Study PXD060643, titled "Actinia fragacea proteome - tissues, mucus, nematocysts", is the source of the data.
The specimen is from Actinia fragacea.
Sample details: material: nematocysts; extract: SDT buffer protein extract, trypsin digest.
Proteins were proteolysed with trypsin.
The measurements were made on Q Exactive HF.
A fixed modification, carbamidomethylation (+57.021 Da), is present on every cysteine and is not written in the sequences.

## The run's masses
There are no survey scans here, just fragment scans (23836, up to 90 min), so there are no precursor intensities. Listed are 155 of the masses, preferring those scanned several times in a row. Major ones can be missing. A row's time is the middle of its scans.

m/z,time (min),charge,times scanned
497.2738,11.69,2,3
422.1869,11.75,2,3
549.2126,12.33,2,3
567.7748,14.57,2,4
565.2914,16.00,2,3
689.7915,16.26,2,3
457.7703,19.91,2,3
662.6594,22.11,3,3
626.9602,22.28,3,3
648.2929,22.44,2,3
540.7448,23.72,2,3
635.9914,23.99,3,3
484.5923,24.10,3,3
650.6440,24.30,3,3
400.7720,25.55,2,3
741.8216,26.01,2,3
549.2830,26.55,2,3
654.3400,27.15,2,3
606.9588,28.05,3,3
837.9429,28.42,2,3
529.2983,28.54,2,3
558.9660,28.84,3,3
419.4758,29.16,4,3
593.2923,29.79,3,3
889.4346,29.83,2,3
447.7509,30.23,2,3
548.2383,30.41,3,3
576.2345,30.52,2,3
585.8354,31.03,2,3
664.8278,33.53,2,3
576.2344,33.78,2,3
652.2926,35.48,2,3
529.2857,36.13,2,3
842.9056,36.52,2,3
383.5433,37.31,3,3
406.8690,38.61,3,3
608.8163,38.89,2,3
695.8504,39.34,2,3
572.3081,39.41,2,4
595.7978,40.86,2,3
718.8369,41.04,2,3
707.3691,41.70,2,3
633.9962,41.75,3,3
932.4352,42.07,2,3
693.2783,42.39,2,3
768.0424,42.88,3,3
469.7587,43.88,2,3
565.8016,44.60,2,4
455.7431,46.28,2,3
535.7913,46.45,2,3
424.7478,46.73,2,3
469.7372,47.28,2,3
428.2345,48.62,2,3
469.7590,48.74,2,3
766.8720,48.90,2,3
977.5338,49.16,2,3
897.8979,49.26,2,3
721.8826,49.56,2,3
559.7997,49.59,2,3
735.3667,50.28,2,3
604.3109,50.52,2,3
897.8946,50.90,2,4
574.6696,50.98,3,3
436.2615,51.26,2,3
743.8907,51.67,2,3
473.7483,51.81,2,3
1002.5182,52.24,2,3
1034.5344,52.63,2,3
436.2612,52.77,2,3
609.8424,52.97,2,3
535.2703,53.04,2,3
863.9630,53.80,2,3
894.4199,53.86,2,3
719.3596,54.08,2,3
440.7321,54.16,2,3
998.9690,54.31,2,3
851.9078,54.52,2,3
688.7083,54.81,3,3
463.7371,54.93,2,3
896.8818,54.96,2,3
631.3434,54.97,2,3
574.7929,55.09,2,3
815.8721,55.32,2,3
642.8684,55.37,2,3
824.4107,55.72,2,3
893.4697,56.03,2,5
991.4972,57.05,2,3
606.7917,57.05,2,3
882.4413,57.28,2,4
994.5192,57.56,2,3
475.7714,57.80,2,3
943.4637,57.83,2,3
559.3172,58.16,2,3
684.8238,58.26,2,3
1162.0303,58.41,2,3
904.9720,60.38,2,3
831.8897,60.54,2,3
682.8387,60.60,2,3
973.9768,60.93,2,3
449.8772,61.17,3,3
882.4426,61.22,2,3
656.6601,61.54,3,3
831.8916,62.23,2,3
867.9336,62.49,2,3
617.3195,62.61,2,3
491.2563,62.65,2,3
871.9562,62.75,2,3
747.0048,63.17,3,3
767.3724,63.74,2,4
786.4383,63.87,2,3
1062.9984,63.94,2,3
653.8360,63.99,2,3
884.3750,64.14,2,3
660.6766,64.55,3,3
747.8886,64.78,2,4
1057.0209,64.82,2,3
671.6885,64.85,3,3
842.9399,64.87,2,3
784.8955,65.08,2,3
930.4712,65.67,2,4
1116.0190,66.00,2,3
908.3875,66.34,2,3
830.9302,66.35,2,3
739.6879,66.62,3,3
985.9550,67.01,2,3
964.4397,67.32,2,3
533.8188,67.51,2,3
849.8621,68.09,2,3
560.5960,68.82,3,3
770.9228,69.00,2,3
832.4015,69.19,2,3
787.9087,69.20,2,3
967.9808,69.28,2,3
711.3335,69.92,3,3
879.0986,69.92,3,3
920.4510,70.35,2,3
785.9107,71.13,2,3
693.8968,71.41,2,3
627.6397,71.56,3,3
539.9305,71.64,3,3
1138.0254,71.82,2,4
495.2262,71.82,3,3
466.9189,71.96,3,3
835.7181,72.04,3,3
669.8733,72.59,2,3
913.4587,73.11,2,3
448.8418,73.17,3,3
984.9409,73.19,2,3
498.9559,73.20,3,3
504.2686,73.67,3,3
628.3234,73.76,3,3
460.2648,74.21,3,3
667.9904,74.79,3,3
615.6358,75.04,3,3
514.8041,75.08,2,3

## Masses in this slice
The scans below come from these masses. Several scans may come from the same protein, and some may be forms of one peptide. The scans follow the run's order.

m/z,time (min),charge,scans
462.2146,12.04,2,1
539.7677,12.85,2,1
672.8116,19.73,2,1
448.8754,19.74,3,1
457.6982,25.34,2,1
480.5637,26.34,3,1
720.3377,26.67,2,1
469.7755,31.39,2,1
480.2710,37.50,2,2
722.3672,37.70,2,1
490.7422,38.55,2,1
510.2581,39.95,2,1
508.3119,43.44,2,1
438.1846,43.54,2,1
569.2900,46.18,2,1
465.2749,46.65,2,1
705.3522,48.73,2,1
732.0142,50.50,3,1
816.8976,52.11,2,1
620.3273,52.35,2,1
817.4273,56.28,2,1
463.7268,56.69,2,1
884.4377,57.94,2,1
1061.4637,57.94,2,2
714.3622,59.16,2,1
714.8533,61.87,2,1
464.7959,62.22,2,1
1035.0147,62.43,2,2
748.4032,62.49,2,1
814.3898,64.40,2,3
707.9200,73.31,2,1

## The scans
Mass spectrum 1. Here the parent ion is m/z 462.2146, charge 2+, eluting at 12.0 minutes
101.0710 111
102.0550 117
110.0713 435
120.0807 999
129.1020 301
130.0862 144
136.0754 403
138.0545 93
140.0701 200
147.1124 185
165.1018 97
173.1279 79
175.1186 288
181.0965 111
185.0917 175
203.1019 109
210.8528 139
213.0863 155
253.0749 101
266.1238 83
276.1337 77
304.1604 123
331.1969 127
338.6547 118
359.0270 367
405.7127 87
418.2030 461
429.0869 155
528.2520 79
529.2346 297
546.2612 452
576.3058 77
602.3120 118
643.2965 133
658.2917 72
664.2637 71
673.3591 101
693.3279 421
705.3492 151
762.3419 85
Peptide matches: {"ETFQNER": 0.95}
Source protein: NAD(P) transhydrogenase, mitochondrial (LOC116305171, A0A6P8IV90, Actinia tenebrosa)
Fragment annotation: Q immonium = 101.0710, a1 = 102.0550, F immonium = 120.0807, y1 = 175.1186, a2 = 203.1019, b2-H2O = 213.0863, internal-FQ = 276.1337, y2 = 304.1604, y5-NH3^2 = 338.6547, y3 = 418.2030, y4-H2O = 528.2520, y4-NH3 = 529.2346, y4 = 546.2612, y5 = 693.3279

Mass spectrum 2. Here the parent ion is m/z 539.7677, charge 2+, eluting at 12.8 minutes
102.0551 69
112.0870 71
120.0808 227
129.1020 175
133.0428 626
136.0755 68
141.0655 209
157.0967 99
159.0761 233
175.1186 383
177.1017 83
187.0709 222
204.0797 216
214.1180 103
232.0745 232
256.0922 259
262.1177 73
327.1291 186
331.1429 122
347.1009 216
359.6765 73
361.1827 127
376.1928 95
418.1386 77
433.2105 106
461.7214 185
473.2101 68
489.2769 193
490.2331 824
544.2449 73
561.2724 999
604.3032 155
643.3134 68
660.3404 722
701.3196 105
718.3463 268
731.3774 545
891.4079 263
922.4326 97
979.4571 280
Peptide matches: {"VGGFNDKADR": 0.99}
Source protein: Retinoschisin-like (LOC116303700, A0A6P8IQE7, Actinia tenebrosa)
Fragment annotation: R-NH3 immonium = 112.0870, F immonium = 120.0808, a2 = 129.1020, b2 = 157.0967, y1 = 175.1186, b3 = 214.1180, internal-GGF = 262.1177, b7^2 = 359.6765, b4 = 361.1827, y7^2 = 433.2105, y8^2 = 461.7214, y4 = 489.2769, y9^2 = 490.2331, y5 = 604.3032, b7-NH3 = 701.3196, b7 = 718.3463, y8 = 922.4326, y9 = 979.4571

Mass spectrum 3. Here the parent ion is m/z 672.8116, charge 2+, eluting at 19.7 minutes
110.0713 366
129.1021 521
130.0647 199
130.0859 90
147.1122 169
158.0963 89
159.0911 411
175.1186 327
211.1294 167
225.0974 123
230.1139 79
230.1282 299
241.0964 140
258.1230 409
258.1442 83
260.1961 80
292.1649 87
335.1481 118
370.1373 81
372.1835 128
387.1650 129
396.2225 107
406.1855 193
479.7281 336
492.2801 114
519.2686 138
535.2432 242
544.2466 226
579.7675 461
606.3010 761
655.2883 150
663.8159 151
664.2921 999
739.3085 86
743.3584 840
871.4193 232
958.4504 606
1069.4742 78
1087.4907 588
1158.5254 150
Peptide matches: {"WAESQHSLACR": 0.99}
Source protein: Coadhesin-like (LOC116295811, A0A6P8I3W4, Actinia tenebrosa)
Fragment annotation: H immonium = 110.0713, W immonium = 159.0911, y1 = 175.1186, internal-HS = 225.0974, a2 = 230.1282, b2 = 258.1230, y2 = 335.1481, y6^2 = 372.1835, b3 = 387.1650, y3 = 406.1855, y8^2 = 479.7281, y4 = 519.2686, y9-H2O^2 = 535.2432, y9^2 = 544.2466, y10^2 = 579.7675, y5 = 606.3010, precursor-NH3^2 = 664.2921, b6 = 739.3085, y6 = 743.3584, y7 = 871.4193, y8 = 958.4504, y9-H2O = 1069.4742, y9 = 1087.4907, y10 = 1158.5254

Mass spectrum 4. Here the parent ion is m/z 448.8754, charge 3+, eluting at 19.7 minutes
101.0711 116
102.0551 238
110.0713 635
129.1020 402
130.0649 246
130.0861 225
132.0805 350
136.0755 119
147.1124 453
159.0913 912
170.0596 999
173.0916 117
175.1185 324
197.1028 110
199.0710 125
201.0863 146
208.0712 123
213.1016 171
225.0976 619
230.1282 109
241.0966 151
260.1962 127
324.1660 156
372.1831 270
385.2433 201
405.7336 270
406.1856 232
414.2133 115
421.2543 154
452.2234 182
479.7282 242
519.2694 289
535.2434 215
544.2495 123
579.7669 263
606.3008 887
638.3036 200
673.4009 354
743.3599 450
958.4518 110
The same neutral mass as scan 3, in a different charge state and at about the same time. Recurring here: scan 3's y4, y5, y6, y6^2, y8, y8^2, y9^2 and y10^2.
Peptide matches: {"WAESQHSLACR": 0.99}
Source protein: Coadhesin-like (LOC116295811, A0A6P8I3W4, Actinia tenebrosa)
Fragment annotation: Q immonium = 101.0711, E immonium = 102.0551, H immonium = 110.0713, W immonium = 159.0913, internal-AE-CO = 173.0916, y1 = 175.1185, internal-HS-CO = 197.1028, internal-AE = 201.0863, internal-HS = 225.0976, a2 = 230.1282, y6^2 = 372.1831, y3 = 406.1856, y8^2 = 479.7282, y4 = 519.2694, y9-H2O^2 = 535.2434, y9^2 = 544.2495, y10^2 = 579.7669, y5 = 606.3008, y6 = 743.3599, y8 = 958.4518

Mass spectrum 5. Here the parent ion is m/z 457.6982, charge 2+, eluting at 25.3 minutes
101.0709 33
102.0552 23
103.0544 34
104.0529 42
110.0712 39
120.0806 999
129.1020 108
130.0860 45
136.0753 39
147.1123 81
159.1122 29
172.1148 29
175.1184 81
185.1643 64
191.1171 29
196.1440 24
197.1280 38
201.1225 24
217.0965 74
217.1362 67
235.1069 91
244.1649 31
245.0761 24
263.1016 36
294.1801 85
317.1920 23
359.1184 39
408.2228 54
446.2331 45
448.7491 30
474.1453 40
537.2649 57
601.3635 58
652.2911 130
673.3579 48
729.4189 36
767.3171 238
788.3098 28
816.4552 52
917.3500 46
Peptide matches: {"FDDENFK": 0.99}
Source protein: Peptidyl-prolyl cis-trans isomerase (LOC116286995, A0A6P8H1B5, Actinia tenebrosa)
Fragment annotation: E immonium = 102.0552, F immonium = 120.0806, y1-H2O = 129.1020, y1-NH3 = 130.0860, y1 = 147.1123, a2 = 235.1069, internal-DE = 245.0761, b2 = 263.1016, y2 = 294.1801, internal-DEN = 359.1184, y3 = 408.2228, internal-DDEN = 474.1453, y4 = 537.2649, y5 = 652.2911, y6 = 767.3171

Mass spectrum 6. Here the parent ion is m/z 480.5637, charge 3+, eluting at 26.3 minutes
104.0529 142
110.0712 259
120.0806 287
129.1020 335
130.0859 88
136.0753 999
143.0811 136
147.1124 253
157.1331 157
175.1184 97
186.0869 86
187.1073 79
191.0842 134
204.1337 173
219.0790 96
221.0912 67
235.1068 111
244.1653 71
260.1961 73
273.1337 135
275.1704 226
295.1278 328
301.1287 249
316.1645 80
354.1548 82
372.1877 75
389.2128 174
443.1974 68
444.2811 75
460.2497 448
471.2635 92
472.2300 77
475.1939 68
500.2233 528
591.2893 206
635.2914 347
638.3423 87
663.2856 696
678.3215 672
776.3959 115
Peptide matches: {"HYAAGYVSMANAGK": 0.99}
Source protein: Peptidyl-prolyl cis-trans isomerase (LOC116286995, A0A6P8H1B5, Actinia tenebrosa)
Fragment annotation: M immonium = 104.0529, H immonium = 110.0712, y1-H2O = 129.1020, y1-NH3 = 130.0859, Y immonium = 136.0753, internal-AA = 143.0811, y1 = 147.1124, internal-AN = 186.0869, y2-NH3 = 187.1073, internal-SM-CO = 191.0842, y2 = 204.1337, internal-SM = 219.0790, internal-GY = 221.0912, internal-YA = 235.1068, a2 = 273.1337, y3 = 275.1704, b2 = 301.1287, b3-H2O = 354.1548, y4-NH3 = 372.1877, y4 = 389.2128, b4 = 443.1974, y5 = 460.2497, a5 = 472.2300, b5 = 500.2233, y6 = 591.2893, a6 = 635.2914, b6 = 663.2856, y7 = 678.3215

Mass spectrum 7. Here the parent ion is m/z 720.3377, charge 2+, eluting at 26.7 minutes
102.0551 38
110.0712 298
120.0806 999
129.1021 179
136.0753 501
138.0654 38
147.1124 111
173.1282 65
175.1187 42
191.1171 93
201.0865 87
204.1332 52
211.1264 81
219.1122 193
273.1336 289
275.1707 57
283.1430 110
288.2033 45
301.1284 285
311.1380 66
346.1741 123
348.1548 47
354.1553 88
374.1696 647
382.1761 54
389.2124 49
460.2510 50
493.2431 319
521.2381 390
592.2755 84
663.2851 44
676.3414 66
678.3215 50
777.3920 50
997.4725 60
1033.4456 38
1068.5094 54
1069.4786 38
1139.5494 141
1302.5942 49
The same neutral mass as scan 6, in a different charge state and at about the same time. Recurring here: that scan's b2, b6, y1, y2, y3, y4, y5 and y7.
Peptide matches: {"HYAAGYVSMANAGK": 0.99}
Source protein: Peptidyl-prolyl cis-trans isomerase (LOC116286995, A0A6P8H1B5, Actinia tenebrosa)
Fragment annotation: H immonium = 110.0712, y1-H2O = 129.1021, Y immonium = 136.0753, y1 = 147.1124, y2 = 204.1332, a2 = 273.1336, y3 = 275.1707, b2 = 301.1284, b3-H2O = 354.1553, y4 = 389.2124, y5 = 460.2510, b6 = 663.2851, y7 = 678.3215, y8 = 777.3920, y10 = 997.4725, b10-H2O = 1033.4456, y11 = 1068.5094, y12 = 1139.5494

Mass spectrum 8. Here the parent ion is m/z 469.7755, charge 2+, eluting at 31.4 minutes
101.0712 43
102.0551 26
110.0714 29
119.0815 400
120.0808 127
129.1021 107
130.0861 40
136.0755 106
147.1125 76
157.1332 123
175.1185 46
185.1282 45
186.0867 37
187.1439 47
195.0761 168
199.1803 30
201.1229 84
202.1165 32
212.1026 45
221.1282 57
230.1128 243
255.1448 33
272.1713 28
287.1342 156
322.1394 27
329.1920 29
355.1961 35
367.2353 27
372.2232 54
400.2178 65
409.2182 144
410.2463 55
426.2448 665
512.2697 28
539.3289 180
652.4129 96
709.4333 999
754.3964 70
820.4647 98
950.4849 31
Peptide matches: {"TQGLIPGPR": 0.99}
Source protein: Probable S-adenosylmethionine-dependent methyltransferase At5g37990 (LOC116308440, A0A6P8JE39, Actinia tenebrosa)
Fragment annotation: Q immonium = 101.0712, y1 = 175.1185, internal-QG = 186.0867, a2 = 202.1165, b2-H2O = 212.1026, b2 = 230.1128, y2-NH3 = 255.1448, y2 = 272.1713, b3 = 287.1342, y3 = 329.1920, a4 = 372.2232, b4 = 400.2178, y4-NH3 = 409.2182, y4 = 426.2448, y5 = 539.3289, y6 = 652.4129, y7 = 709.4333, y8-NH3 = 820.4647

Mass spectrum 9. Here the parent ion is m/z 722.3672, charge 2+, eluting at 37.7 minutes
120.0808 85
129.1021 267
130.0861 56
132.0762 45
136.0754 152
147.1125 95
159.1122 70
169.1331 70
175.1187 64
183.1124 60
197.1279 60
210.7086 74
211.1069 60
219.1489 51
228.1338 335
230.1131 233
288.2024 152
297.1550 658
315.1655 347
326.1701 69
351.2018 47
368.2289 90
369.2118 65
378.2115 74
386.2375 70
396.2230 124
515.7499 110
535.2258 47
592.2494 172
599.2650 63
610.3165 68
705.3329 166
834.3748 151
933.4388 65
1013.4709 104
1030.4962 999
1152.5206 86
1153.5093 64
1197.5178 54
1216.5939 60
Peptide matches: {"LNSVPVEIGNCNK": 0.99}
Source protein: Protein scribble homolog (LOC116293185, A0A6P8HJ82, Actinia tenebrosa)
Fragment annotation: y1-H2O = 129.1021, y1-NH3 = 130.0861, y1 = 147.1125, internal-VP-CO = 169.1331, internal-VP = 197.1279, b2-NH3 = 211.1069, b2 = 228.1338, b3-H2O = 297.1550, b3 = 315.1655, internal-PVE = 326.1701, b4-H2O = 396.2230, y9^2 = 515.7499, y4 = 535.2258, y5 = 592.2494, internal-PVEIGN = 610.3165, y6 = 705.3329, y7 = 834.3748, y8 = 933.4388, y9-NH3 = 1013.4709, y9 = 1030.4962, y11 = 1216.5939

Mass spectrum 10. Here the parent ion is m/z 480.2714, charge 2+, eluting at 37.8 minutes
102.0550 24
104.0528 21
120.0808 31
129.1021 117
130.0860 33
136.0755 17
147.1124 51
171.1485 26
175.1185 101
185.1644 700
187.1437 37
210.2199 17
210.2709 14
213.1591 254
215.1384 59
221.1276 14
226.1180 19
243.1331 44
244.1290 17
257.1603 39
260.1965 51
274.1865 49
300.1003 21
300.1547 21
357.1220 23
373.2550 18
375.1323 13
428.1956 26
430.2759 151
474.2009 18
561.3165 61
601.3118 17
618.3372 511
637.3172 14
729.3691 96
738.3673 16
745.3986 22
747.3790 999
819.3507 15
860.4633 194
Peptide matches: {"VLEGMGVVR": 0.99}
Source protein: Peptidyl-prolyl cis-trans isomerase (LOC116286995, A0A6P8H1B5, Actinia tenebrosa)
Fragment annotation: E immonium = 102.0550, M immonium = 104.0528, y1 = 175.1185, a2 = 185.1644, b2 = 213.1591, internal-LE-CO = 215.1384, internal-LE = 243.1331, y2-NH3 = 257.1603, y2 = 274.1865, internal-LEG = 300.1547, y3 = 373.2550, internal-EGMG = 375.1323, y4 = 430.2759, y5 = 561.3165, y6-NH3 = 601.3118, y6 = 618.3372, y7-H2O = 729.3691, y7 = 747.3790, y8 = 860.4633

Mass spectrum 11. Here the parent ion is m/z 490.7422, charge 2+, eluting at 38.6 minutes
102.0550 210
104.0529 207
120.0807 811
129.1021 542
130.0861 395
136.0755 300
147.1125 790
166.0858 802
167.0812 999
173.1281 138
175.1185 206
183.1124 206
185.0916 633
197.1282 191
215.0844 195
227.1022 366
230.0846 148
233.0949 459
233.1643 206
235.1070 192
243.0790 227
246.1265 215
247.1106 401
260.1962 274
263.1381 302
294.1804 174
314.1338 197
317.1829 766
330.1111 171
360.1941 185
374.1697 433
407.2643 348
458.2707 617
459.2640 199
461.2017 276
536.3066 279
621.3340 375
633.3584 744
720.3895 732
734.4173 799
Peptide matches: {"EMSPEFIK": 0.99}
Source protein: NAD(P) transhydrogenase, mitochondrial (LOC116305171, A0A6P8IV90, Actinia tenebrosa)
Fragment annotation: a1 = 102.0550, M immonium = 104.0529, F immonium = 120.0807, y1-H2O = 129.1021, y1-NH3 = 130.0861, y1 = 147.1125, internal-SP-H2O = 167.0812, internal-SP = 185.0916, internal-PE = 227.1022, a2 = 233.0949, b2-H2O = 243.0790, y2 = 260.1962, internal-SPE = 314.1338, y5^2 = 317.1829, b3-H2O = 330.1111, internal-PEF = 374.1697, y3 = 407.2643, internal-SPEF = 461.2017, y4 = 536.3066, y5 = 633.3584, y6 = 720.3895

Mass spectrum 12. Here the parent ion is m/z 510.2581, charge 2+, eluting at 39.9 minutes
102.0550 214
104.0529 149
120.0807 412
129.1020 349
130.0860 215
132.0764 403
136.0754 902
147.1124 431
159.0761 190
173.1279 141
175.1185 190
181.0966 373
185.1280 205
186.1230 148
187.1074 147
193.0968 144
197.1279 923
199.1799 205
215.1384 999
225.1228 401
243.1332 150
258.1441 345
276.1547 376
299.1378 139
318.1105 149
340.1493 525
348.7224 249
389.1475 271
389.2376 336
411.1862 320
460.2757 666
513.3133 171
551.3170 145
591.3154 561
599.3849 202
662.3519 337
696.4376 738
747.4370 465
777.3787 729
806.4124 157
Peptide matches: {"ELDAMALEK": 0.99}
Source protein: Probable S-adenosylmethionine-dependent methyltransferase At5g37990 (LOC116308440, A0A6P8JE39, Actinia tenebrosa)
Fragment annotation: a1 = 102.0550, M immonium = 104.0529, y1-H2O = 129.1020, y1-NH3 = 130.0860, y1 = 147.1124, internal-AL = 185.1280, a2 = 215.1384, b2-H2O = 225.1228, b2 = 243.1332, y2-H2O = 258.1441, y2 = 276.1547, internal-DAM = 318.1105, b3-H2O = 340.1493, internal-DAMA = 389.1475, y3 = 389.2376, b4-H2O = 411.1862, y4 = 460.2757, y5 = 591.3154, y6 = 662.3519, y7 = 777.3787

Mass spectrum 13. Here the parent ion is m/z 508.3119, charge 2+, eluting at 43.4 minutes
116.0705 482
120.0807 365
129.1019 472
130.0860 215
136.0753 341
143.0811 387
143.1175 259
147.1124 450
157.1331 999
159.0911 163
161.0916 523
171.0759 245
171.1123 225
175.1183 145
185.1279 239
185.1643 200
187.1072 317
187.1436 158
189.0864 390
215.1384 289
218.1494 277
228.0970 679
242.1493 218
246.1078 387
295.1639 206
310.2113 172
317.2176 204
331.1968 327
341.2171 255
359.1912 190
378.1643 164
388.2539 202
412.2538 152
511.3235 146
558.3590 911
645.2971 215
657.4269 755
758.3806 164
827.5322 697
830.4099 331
Peptide matches: {"STGLVGLAVAK": 0.99}
Source protein: NADH dehydrogenase [ubiquinone] 1 alpha subcomplex subunit 5-like (LOC116286644, A0A6P8H8H6, Actinia tenebrosa)
Fragment annotation: y1-H2O = 129.1019, y1-NH3 = 130.0860, internal-GL-CO = 143.1175, y1 = 147.1124, internal-LA-CO = 157.1331, a2 = 161.0916, b2-H2O = 171.0759, internal-GL = 171.1123, internal-LA = 185.1279, b2 = 189.0864, y2 = 218.1494, b3-H2O = 228.0970, internal-GLA = 242.1493, b3 = 246.1078, y3 = 317.2176, a4 = 331.1968, internal-VGLA = 341.2171, b4 = 359.1912, y4 = 388.2539, y6 = 558.3590, y7 = 657.4269, y9 = 827.5322

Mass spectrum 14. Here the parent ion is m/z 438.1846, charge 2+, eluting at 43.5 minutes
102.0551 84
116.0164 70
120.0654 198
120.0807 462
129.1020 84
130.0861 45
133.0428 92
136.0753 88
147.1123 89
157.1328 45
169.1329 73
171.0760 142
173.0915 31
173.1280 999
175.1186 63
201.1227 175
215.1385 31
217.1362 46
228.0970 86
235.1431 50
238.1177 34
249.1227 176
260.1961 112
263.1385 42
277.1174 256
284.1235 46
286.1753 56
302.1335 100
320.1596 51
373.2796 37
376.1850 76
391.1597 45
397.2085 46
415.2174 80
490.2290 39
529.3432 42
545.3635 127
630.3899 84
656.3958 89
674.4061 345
Peptide matches: unassigned

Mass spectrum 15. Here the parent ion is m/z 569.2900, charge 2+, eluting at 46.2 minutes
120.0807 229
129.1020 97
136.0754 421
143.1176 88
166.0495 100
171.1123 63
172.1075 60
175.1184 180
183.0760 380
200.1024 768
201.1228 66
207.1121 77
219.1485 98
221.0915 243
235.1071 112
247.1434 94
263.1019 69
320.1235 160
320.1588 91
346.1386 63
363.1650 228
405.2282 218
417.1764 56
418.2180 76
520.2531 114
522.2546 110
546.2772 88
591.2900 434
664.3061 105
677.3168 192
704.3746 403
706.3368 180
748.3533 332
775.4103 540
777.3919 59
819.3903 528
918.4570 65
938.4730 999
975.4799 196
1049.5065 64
Peptide matches: {"AQYAIADMVR": 0.99}
Source protein: NAD(P) transhydrogenase, mitochondrial (LOC116305171, A0A6P8IV90, Actinia tenebrosa)
Fragment annotation: Y immonium = 136.0754, a2 = 172.1075, y1 = 175.1184, b2-NH3 = 183.0760, b2 = 200.1024, internal-YA-CO = 207.1121, internal-YA = 235.1071, b3-NH3 = 346.1386, b3 = 363.1650, y3 = 405.2282, b4-NH3 = 417.1764, y4 = 520.2531, y5 = 591.2900, y6 = 704.3746, y7 = 775.4103, y8 = 938.4730, y9-NH3 = 1049.5065
Likely also present: YGVAAMQGWR, charge 2, m/z 569.78; its peaks: b2 = 221.0915, b3 = 320.1588, y3 = 418.2180, y4 = 546.2772, y5 = 677.3168, y6 = 748.3533, y7 = 819.3903, y8 = 918.4570, y9 = 975.4799

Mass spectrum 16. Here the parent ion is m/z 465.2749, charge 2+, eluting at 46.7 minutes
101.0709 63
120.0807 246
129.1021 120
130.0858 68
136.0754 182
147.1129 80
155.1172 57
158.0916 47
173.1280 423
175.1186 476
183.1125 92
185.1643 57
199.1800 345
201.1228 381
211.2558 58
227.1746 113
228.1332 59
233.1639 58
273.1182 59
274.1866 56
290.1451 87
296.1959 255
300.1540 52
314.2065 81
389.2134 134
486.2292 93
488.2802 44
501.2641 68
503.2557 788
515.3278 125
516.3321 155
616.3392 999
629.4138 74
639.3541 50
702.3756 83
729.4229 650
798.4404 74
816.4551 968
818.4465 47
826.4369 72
Peptide matches: {"LSLLNVDR": 0.99}
Source protein: Protein scribble homolog (LOC116293185, A0A6P8HJ82, Actinia tenebrosa)
Fragment annotation: y1-NH3 = 158.0916, a2 = 173.1280, y1 = 175.1186, b2-H2O = 183.1125, internal-LL-CO = 199.1800, b2 = 201.1228, internal-LL = 227.1746, internal-LN = 228.1332, y2-NH3 = 273.1182, y2 = 290.1451, b3-H2O = 296.1959, b3 = 314.2065, y3 = 389.2134, y4-NH3 = 486.2292, y4 = 503.2557, y5 = 616.3392, y6 = 729.4229, y7-H2O = 798.4404, y7 = 816.4551

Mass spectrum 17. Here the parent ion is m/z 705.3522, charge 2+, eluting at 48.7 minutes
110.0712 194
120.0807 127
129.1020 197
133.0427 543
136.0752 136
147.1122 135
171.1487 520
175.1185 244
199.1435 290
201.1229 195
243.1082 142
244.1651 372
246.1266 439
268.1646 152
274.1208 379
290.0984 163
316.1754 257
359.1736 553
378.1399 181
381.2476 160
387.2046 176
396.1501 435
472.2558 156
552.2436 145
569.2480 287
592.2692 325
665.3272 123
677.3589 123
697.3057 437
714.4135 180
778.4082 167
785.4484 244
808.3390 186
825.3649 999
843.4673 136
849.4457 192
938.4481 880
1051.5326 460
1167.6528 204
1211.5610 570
Peptide matches: {"VVCLIQQSCFR": 0.99}
Source protein: Signal recognition particle subunit SRP72 (LOC116286751, A0A6P8H8Y4, Actinia tenebrosa)
Fragment annotation: F immonium = 120.0807, C(cam) immonium = 133.0427, a2 = 171.1487, y1 = 175.1185, b2 = 199.1435, internal-CL-CO = 246.1266, internal-CL = 274.1208, b3 = 359.1736, internal-CLI = 387.2046, b4 = 472.2558, y4 = 569.2480, y5 = 697.3057, y6-NH3 = 808.3390, y6 = 825.3649, y7 = 938.4481, y8 = 1051.5326, y9 = 1211.5610

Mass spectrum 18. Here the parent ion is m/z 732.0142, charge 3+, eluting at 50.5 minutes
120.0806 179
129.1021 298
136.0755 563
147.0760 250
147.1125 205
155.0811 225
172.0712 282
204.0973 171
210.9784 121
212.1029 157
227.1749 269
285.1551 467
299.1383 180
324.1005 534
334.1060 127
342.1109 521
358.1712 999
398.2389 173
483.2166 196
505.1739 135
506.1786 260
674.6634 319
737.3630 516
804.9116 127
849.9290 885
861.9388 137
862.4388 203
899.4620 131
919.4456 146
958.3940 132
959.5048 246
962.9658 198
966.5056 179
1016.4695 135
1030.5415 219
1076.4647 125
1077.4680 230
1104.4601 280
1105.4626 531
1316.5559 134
Peptide matches: {"DGPSDNCIQQLTKPYACVK": 0.90}
Source protein: Coadhesin-like (LOC116295811, A0A6P8I3W4, Actinia tenebrosa)
Fragment annotation: y1-H2O = 129.1021, Y immonium = 136.0755, y1 = 147.1125, y17^3 = 674.6634, y6 = 737.3630, y13^2 = 804.9116, y14^2 = 861.9388, y14^2 isotope = 862.4388, y15^2 = 919.4456, y16^2 = 962.9658, y8 = 966.5056
Likely also present: GNILVPGVNDSVAPVTEEEKK, charge 3, m/z 732.39; its peaks: b2 = 172.0712, b3 = 285.1551, b4 = 398.2389, y8 = 959.5048, y9 = 1030.5415

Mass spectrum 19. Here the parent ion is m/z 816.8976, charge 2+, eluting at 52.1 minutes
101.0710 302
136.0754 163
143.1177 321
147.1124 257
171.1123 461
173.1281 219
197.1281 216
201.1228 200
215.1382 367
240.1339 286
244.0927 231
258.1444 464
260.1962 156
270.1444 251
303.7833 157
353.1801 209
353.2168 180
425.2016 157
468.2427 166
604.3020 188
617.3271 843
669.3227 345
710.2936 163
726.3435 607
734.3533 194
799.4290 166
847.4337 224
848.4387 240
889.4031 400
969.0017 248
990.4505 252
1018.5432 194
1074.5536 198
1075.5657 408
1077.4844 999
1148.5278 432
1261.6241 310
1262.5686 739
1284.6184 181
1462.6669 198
Peptide matches: {"VASLNASTYGPFYDK": 0.99}
Source protein: T-complex protein 11-like protein 1 (LOC116304231, A0A6P8IUB7, Actinia tenebrosa)
Fragment annotation: Y immonium = 136.0754, a2 = 143.1177, y1 = 147.1124, b2 = 171.1123, internal-SL-CO = 173.1281, internal-SL = 201.1228, b3-H2O = 240.1339, b3 = 258.1444, b4-H2O = 353.2168, y3 = 425.2016, b5-NH3 = 468.2427, y5 = 669.3227, y6 = 726.3435, y7 = 889.4031, y8 = 990.4505, y9 = 1077.4844, y10 = 1148.5278, y11 = 1262.5686

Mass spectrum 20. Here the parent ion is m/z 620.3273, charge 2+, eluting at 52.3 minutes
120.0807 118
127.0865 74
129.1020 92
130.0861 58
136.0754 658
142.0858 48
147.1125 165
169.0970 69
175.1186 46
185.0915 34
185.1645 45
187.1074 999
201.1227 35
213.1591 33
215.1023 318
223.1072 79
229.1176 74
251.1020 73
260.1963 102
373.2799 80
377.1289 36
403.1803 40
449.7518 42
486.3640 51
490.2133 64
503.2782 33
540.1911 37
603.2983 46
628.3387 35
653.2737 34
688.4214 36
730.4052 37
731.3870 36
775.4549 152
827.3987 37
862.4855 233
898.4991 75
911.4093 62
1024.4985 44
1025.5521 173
Peptide matches: {"DVYSSSDIILK": 0.99}
Source protein: NAD(P) transhydrogenase, mitochondrial (LOC116305171, A0A6P8IV90, Actinia tenebrosa)
Fragment annotation: y1-H2O = 129.1020, y1-NH3 = 130.0861, Y immonium = 136.0754, y1 = 147.1125, a2 = 187.1074, internal-DI-CO = 201.1227, b2 = 215.1023, internal-YS-CO = 223.1072, internal-DI = 229.1176, internal-YS = 251.1020, y2 = 260.1963, y3 = 373.2799, internal-SSSD = 377.1289, internal-SSDI = 403.1803, y4 = 486.3640, y6 = 688.4214, y7 = 775.4549, y8 = 862.4855, y9 = 1025.5521

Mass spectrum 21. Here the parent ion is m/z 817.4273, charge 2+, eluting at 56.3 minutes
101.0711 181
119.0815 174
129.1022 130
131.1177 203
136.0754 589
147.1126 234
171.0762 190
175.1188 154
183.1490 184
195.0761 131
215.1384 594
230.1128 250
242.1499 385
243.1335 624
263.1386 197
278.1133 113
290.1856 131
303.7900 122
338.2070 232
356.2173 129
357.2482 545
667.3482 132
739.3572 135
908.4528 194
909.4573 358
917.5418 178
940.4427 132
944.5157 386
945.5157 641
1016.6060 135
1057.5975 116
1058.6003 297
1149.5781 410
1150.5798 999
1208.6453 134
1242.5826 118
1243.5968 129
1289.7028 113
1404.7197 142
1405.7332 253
Peptide matches: {"TQDGDTVVGTGFVPLK": 0.90}
Source protein: WD repeat-containing protein 7-like (LOC116303047, A0A6P8IMU0, Actinia tenebrosa)
Fragment annotation: Q immonium = 101.0711, y1-H2O = 129.1022, y1 = 147.1126, b2 = 230.1128, y3 = 357.2482, y9 = 917.5418, y10 = 1016.6060, y13 = 1289.7028, y14 = 1404.7197

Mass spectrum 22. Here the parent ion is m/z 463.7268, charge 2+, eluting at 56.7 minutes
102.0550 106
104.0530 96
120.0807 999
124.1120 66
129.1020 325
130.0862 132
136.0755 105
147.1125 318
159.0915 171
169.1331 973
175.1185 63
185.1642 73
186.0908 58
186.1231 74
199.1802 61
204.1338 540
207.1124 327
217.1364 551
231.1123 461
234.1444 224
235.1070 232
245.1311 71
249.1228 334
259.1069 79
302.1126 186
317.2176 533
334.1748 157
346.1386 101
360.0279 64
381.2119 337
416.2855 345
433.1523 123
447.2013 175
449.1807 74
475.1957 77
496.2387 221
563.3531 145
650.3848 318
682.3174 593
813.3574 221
Peptide matches: {"LMWDFSK": 0.99}
Source protein: Coadhesin-like (LOC116295811, A0A6P8I3W4, Actinia tenebrosa)
Fragment annotation: M immonium = 104.0530, F immonium = 120.0807, y1-H2O = 129.1020, y1-NH3 = 130.0862, y1 = 147.1125, W immonium = 159.0915, a2 = 217.1364, y2 = 234.1444, b2 = 245.1311, y3 = 381.2119, internal-MWD = 433.1523, internal-WDF = 449.1807, y4 = 496.2387, y5 = 682.3174, y6 = 813.3574

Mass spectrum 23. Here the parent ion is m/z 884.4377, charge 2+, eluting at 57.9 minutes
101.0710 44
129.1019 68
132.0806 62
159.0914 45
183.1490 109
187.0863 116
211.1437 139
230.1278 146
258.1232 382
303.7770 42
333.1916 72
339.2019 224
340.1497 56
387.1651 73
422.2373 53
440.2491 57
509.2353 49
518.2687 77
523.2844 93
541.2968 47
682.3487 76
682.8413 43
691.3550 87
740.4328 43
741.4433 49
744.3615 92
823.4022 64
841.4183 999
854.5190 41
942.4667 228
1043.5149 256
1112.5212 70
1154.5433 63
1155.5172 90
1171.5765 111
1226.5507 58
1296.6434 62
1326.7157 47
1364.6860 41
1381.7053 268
Peptide matches: {"AWEPLQTTPPEGQWK": 0.99}
Source protein: NADH dehydrogenase [ubiquinone] 1 alpha subcomplex subunit 5-like (LOC116286644, A0A6P8H8H6, Actinia tenebrosa)
Fragment annotation: Q immonium = 101.0710, y1-H2O = 129.1019, W immonium = 159.0914, internal-PL-CO = 183.1490, internal-PL = 211.1437, a2 = 230.1278, b2 = 258.1232, y2 = 333.1916, internal-PLQ = 339.2019, b3 = 387.1651, internal-PLQT = 440.2491, internal-PPEGQ = 509.2353, y4 = 518.2687, internal-PLQTT = 541.2968, y12-H2O^2 = 682.3487, y12-NH3^2 = 682.8413, y12^2 = 691.3550, y6 = 744.3615, y7-H2O = 823.4022, y7 = 841.4183, y8 = 942.4667, y9 = 1043.5149, y10-NH3 = 1154.5433, y10 = 1171.5765, y12-NH3 = 1364.6860, y12 = 1381.7053

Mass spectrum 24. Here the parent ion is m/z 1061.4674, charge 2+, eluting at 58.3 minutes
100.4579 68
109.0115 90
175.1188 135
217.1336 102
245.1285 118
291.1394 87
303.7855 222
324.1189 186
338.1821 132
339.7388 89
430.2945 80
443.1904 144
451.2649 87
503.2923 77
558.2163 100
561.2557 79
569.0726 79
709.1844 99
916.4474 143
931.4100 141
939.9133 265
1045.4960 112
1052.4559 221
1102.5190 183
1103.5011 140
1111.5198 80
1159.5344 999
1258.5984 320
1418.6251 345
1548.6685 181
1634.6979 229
Peptide matches: {"QDPFSECVGGESTNYIYR": 0.99}
Source protein: Coadhesin-like (LOC116295811, A0A6P8I3W4, Actinia tenebrosa)
Fragment annotation: y1 = 175.1188, internal-PF-CO = 217.1336, internal-PF = 245.1285, b3-NH3 = 324.1189, y2 = 338.1821, y3 = 451.2649, b5-NH3 = 558.2163, y7 = 916.4474, y16-NH3^2 = 931.4100, y16^2 = 939.9133, y8 = 1045.4960, precursor-H2O^2 = 1052.4559, y9 = 1102.5190, y10 = 1159.5344, y11 = 1258.5984, y12 = 1418.6251, y14 = 1634.6979

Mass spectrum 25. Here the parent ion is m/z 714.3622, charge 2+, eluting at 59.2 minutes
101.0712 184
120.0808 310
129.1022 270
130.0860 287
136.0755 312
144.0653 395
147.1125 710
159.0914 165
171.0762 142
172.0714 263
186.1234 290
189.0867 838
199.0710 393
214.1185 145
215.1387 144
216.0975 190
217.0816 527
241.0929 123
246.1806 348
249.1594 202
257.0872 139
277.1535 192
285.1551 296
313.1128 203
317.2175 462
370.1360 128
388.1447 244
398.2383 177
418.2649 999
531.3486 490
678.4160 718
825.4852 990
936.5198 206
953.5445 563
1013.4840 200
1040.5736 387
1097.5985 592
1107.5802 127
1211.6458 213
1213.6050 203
Peptide matches: {"DTNGSQFFITAVK": 0.99}
Source protein: Peptidyl-prolyl cis-trans isomerase (LOC116286995, A0A6P8H1B5, Actinia tenebrosa)
Fragment annotation: Q immonium = 101.0712, F immonium = 120.0808, y1-H2O = 129.1022, y1-NH3 = 130.0860, y1 = 147.1125, internal-NG = 172.0714, a2 = 189.0867, b2-H2O = 199.0710, internal-IT = 215.1387, internal-TN = 216.0975, b2 = 217.0816, y2 = 246.1806, b3-H2O = 313.1128, y3 = 317.2175, b4-H2O = 370.1360, b4 = 388.1447, y4 = 418.2649, y5 = 531.3486, y6 = 678.4160, y7 = 825.4852, y8-NH3 = 936.5198, y8 = 953.5445, y9 = 1040.5736, y10 = 1097.5985, y11 = 1211.6458

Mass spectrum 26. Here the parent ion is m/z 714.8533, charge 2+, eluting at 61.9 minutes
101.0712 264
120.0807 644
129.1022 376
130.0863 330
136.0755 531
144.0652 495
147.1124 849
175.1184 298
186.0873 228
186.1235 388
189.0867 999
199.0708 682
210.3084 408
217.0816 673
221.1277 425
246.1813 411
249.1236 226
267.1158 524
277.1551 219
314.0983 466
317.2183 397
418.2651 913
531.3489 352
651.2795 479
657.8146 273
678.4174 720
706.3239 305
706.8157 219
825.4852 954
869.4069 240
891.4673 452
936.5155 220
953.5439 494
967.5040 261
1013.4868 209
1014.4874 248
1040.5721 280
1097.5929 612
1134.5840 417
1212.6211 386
Against scan 25, the neutral mass is about 0.98 Da heavier. Shared peaks include scan 25's y3, y4, y5, y6, y7, y8, y9 and y10. Moved by the same mass: scan 25's y11 to 1212.6211.
Peptide matches: {"DTN[Deamidated]GSQFFITAVK": 0.99}
Source protein: Peptidyl-prolyl cis-trans isomerase (LOC116286995, A0A6P8H1B5, Actinia tenebrosa)
Fragment annotation: Q immonium = 101.0712, F immonium = 120.0807, y1-H2O = 129.1022, y1-NH3 = 130.0863, y1 = 147.1124, a2 = 189.0867, b2-H2O = 199.0708, b2 = 217.0816, y2 = 246.1813, b3-H2O = 314.0983, y3 = 317.2183, y4 = 418.2651, y5 = 531.3489, y6 = 678.4174, y7 = 825.4852, y8-NH3 = 936.5155, y8 = 953.5439, y9 = 1040.5721, y10 = 1097.5929, y11 = 1212.6211

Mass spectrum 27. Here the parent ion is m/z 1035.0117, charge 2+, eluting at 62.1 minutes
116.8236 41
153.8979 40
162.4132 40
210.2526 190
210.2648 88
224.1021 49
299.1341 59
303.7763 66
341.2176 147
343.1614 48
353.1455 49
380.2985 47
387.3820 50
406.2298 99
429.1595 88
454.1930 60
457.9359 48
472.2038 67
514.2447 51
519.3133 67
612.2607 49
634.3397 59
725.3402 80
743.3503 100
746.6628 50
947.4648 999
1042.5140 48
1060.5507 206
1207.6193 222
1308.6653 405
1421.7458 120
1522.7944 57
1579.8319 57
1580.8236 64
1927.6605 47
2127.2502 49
Peptide matches: {"GTTETGTLTFIPSEDITSAK": 0.90}
Source protein: NPC intracellular cholesterol transporter 2-like (LOC116305190, A0A6P8IYL3, Actinia tenebrosa)
Fragment annotation: y4 = 406.2298, internal-PSED = 429.1595, b5-H2O = 472.2038, y5 = 519.3133, y6 = 634.3397, b8-H2O = 743.3503, y9 = 947.4648, y10 = 1060.5507, y11 = 1207.6193, y12 = 1308.6653, y13 = 1421.7458, y14 = 1522.7944, y15 = 1579.8319, y15 isotope = 1580.8236

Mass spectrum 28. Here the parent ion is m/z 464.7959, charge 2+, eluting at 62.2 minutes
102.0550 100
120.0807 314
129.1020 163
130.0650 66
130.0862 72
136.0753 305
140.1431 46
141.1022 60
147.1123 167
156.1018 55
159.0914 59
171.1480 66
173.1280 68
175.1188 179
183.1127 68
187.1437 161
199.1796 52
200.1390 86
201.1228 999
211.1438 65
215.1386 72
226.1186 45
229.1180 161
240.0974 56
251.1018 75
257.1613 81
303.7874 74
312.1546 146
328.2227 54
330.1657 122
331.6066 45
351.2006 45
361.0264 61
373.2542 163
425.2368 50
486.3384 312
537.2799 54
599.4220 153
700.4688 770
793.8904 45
Peptide matches: {"DITLLVVR": 0.99}
Source protein: Protein scribble homolog (LOC116293185, A0A6P8HJ82, Actinia tenebrosa)
Fragment annotation: y1 = 175.1188, internal-IT-CO = 187.1437, a2 = 201.1228, internal-IT = 215.1386, b2 = 229.1180, y2-NH3 = 257.1613, b3-H2O = 312.1546, internal-ITL = 328.2227, b3 = 330.1657, y3 = 373.2542, b4-H2O = 425.2368, y4 = 486.3384, y5 = 599.4220, y6 = 700.4688

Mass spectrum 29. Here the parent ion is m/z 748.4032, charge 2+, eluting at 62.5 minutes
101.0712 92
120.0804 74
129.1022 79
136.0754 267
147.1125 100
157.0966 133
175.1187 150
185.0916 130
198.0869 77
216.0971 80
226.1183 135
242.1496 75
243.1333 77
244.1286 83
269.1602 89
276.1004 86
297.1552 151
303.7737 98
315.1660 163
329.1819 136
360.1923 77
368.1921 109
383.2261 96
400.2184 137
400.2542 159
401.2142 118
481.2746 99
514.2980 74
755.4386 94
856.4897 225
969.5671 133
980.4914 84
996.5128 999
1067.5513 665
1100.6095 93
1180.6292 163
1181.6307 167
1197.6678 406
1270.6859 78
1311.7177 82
Peptide matches: {"SPNPMLTLQLPER": 0.99}
Source protein: mRNA export factor-like (LOC116305742, A0A6P8J1A6, Actinia tenebrosa)
Fragment annotation: Q immonium = 101.0712, a2 = 157.0966, y1 = 175.1187, b2 = 185.0916, y3 = 401.2142, y4 = 514.2980, y6 = 755.4386, y7 = 856.4897, y8 = 969.5671, y9 = 1100.6095, y10-NH3 = 1180.6292, y10-NH3 isotope = 1181.6307, y10 = 1197.6678, y11 = 1311.7177

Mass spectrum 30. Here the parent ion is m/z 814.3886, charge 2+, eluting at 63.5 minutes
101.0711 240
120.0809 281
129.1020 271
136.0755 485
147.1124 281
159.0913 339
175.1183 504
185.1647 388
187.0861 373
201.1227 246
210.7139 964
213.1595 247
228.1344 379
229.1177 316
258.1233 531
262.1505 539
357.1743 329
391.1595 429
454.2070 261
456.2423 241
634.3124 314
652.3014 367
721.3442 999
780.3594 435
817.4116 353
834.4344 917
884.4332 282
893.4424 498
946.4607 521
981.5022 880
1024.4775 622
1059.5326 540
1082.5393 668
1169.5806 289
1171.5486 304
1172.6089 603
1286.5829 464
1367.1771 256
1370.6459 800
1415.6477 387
Peptide matches: {"AWSNSTFLSGLSDSR": 0.99}
Source protein: Probable S-adenosylmethionine-dependent methyltransferase At5g37990 (LOC116308440, A0A6P8JE39, Actinia tenebrosa)
Fragment annotation: F immonium = 120.0809, W immonium = 159.0913, y1 = 175.1183, internal-LS = 201.1227, b2 = 258.1233, y2 = 262.1505, y6 = 634.3124, y7 = 721.3442, y8-NH3 = 817.4116, y8 = 834.4344, y9 = 981.5022, y10 = 1082.5393, y11 = 1169.5806, y13 = 1370.6459
Likely also present: VIQDFMIQGGDFTR, charge 2, m/z 813.90; its peaks: b2 = 213.1595, b4 = 456.2423, y6 = 652.3014, y7 = 780.3594, y8 = 893.4424, y10 = 1171.5486, y11 = 1286.5829

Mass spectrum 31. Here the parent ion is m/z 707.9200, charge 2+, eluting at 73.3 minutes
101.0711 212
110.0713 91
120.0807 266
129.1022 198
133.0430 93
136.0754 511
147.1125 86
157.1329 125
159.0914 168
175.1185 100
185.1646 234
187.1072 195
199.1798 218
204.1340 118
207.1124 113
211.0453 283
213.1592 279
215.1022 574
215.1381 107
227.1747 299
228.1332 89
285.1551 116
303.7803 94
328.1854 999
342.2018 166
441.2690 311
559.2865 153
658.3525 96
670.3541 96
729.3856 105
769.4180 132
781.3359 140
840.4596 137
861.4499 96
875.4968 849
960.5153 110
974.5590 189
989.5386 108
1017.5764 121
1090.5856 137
Peptide matches: {"DVIIVPGYGLAVAK": 0.90}
Source protein: NAD(P) transhydrogenase, mitochondrial (LOC116305171, A0A6P8IV90, Actinia tenebrosa)
Fragment annotation: y1-H2O = 129.1022, Y immonium = 136.0754, y1 = 147.1125, internal-VI-CO = 185.1646, a2 = 187.1072, internal-II-CO = 199.1798, internal-VI = 213.1592, b2 = 215.1022, internal-II = 227.1747, b3 = 328.1854, b4 = 441.2690, internal-PGYGLA = 559.2865, y9 = 875.4968, y10 = 974.5590

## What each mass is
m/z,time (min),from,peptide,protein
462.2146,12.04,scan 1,ETFQNER,"NAD(P) transhydrogenase, mitochondrial (A0A6P8IV90)"
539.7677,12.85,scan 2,VGGFNDKADR,Retinoschisin-like (A0A6P8IQE7)
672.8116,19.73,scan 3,WAESQHSLACR,Coadhesin-like (A0A6P8I3W4)
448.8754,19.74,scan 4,WAESQHSLACR,Coadhesin-like (A0A6P8I3W4)
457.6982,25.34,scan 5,FDDENFK,Peptidyl-prolyl cis-trans isomerase (A0A6P8H1B5)
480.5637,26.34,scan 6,HYAAGYVSMANAGK,Peptidyl-prolyl cis-trans isomerase (A0A6P8H1B5)
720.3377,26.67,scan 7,HYAAGYVSMANAGK,Peptidyl-prolyl cis-trans isomerase (A0A6P8H1B5)
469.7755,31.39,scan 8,TQGLIPGPR,Probable S-adenosylmethionine-dependent methyltransferase At5g37990 (A0A6P8JE39)
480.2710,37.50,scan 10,VLEGMGVVR,Peptidyl-prolyl cis-trans isomerase (A0A6P8H1B5)
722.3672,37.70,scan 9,LNSVPVEIGNCNK,Protein scribble homolog (A0A6P8HJ82)
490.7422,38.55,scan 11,EMSPEFIK,"NAD(P) transhydrogenase, mitochondrial (A0A6P8IV90)"
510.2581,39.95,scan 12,ELDAMALEK,Probable S-adenosylmethionine-dependent methyltransferase At5g37990 (A0A6P8JE39)
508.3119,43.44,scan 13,STGLVGLAVAK,NADH dehydrogenase [ubiquinone] 1 alpha subcomplex subunit 5-like (A0A6P8H8H6)
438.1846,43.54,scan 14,no label,-
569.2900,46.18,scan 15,AQYAIADMVR,"NAD(P) transhydrogenase, mitochondrial (A0A6P8IV90)"
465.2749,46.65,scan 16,LSLLNVDR,Protein scribble homolog (A0A6P8HJ82)
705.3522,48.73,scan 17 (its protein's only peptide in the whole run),VVCLIQQSCFR,Signal recognition particle subunit SRP72 (A0A6P8H8Y4) (rests on one peptide)
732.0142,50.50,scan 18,DGPSDNCIQQLTKPYACVK,Coadhesin-like (A0A6P8I3W4)
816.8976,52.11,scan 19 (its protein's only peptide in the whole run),VASLNASTYGPFYDK,T-complex protein 11-like protein 1 (A0A6P8IUB7) (rests on one peptide)
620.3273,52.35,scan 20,DVYSSSDIILK,"NAD(P) transhydrogenase, mitochondrial (A0A6P8IV90)"
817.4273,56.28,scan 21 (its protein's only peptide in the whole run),TQDGDTVVGTGFVPLK,WD repeat-containing protein 7-like (A0A6P8IMU0) (rests on one peptide)
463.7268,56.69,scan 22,LMWDFSK,Coadhesin-like (A0A6P8I3W4)
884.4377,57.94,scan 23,AWEPLQTTPPEGQWK,NADH dehydrogenase [ubiquinone] 1 alpha subcomplex subunit 5-like (A0A6P8H8H6)
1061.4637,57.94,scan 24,QDPFSECVGGESTNYIYR,Coadhesin-like (A0A6P8I3W4)
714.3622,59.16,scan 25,DTNGSQFFITAVK,Peptidyl-prolyl cis-trans isomerase (A0A6P8H1B5)
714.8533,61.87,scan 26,DTN[Deamidated]GSQFFITAVK,Peptidyl-prolyl cis-trans isomerase (A0A6P8H1B5)
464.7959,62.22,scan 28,DITLLVVR,Protein scribble homolog (A0A6P8HJ82)
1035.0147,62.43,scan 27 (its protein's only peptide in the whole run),GTTETGTLTFIPSEDITSAK,NPC intracellular cholesterol transporter 2-like (A0A6P8IYL3) (rests on one peptide)
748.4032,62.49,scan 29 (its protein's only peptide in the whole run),SPNPMLTLQLPER,mRNA export factor-like (A0A6P8J1A6) (rests on one peptide)
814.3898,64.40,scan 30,AWSNSTFLSGLSDSR,Probable S-adenosylmethionine-dependent methyltransferase At5g37990 (A0A6P8JE39)
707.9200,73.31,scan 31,DVIIVPGYGLAVAK,"NAD(P) transhydrogenase, mitochondrial (A0A6P8IV90)"

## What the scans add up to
- Scans 1, 11, 15, 20 and 31: 5 peptides of NAD(P) transhydrogenase, mitochondrial (LOC116305171, A0A6P8IV90, Actinia tenebrosa). These scans cover residues 85-91, 139-149, 308-315 and 930-953 of its 1091 residues.
- Scans 3, 4, 18, 22 and 24: 4 peptides of Coadhesin-like (LOC116295811, A0A6P8I3W4, Actinia tenebrosa). These scans cover residues 73-83, 117-153 and 282-288 of its 422 residues.
- Scans 5, 6, 7, 10, 25 and 26: 4 peptides of Peptidyl-prolyl cis-trans isomerase (LOC116286995, A0A6P8H1B5, Actinia tenebrosa). These scans cover residues 129-135, 138-164 and 178-186 of its 221 residues.
- Scans 8, 12 and 30: 3 peptides of Probable S-adenosylmethionine-dependent methyltransferase At5g37990 (LOC116308440, A0A6P8JE39, Actinia tenebrosa). These scans cover residues 44-52, 109-117 and 322-336 of its 386 residues.
- Scans 9, 16 and 28: 3 peptides of Protein scribble homolog (LOC116293185, A0A6P8HJ82, Actinia tenebrosa). These scans cover residues 314-321, 324-336 and 756-763 of its 1408 residues.
- Scans 13 and 23: 2 peptides of NADH dehydrogenase [ubiquinone] 1 alpha subcomplex subunit 5-like (LOC116286644, A0A6P8H8H6, Actinia tenebrosa). These scans cover residues 8-18 and 99-113 of its 116 residues.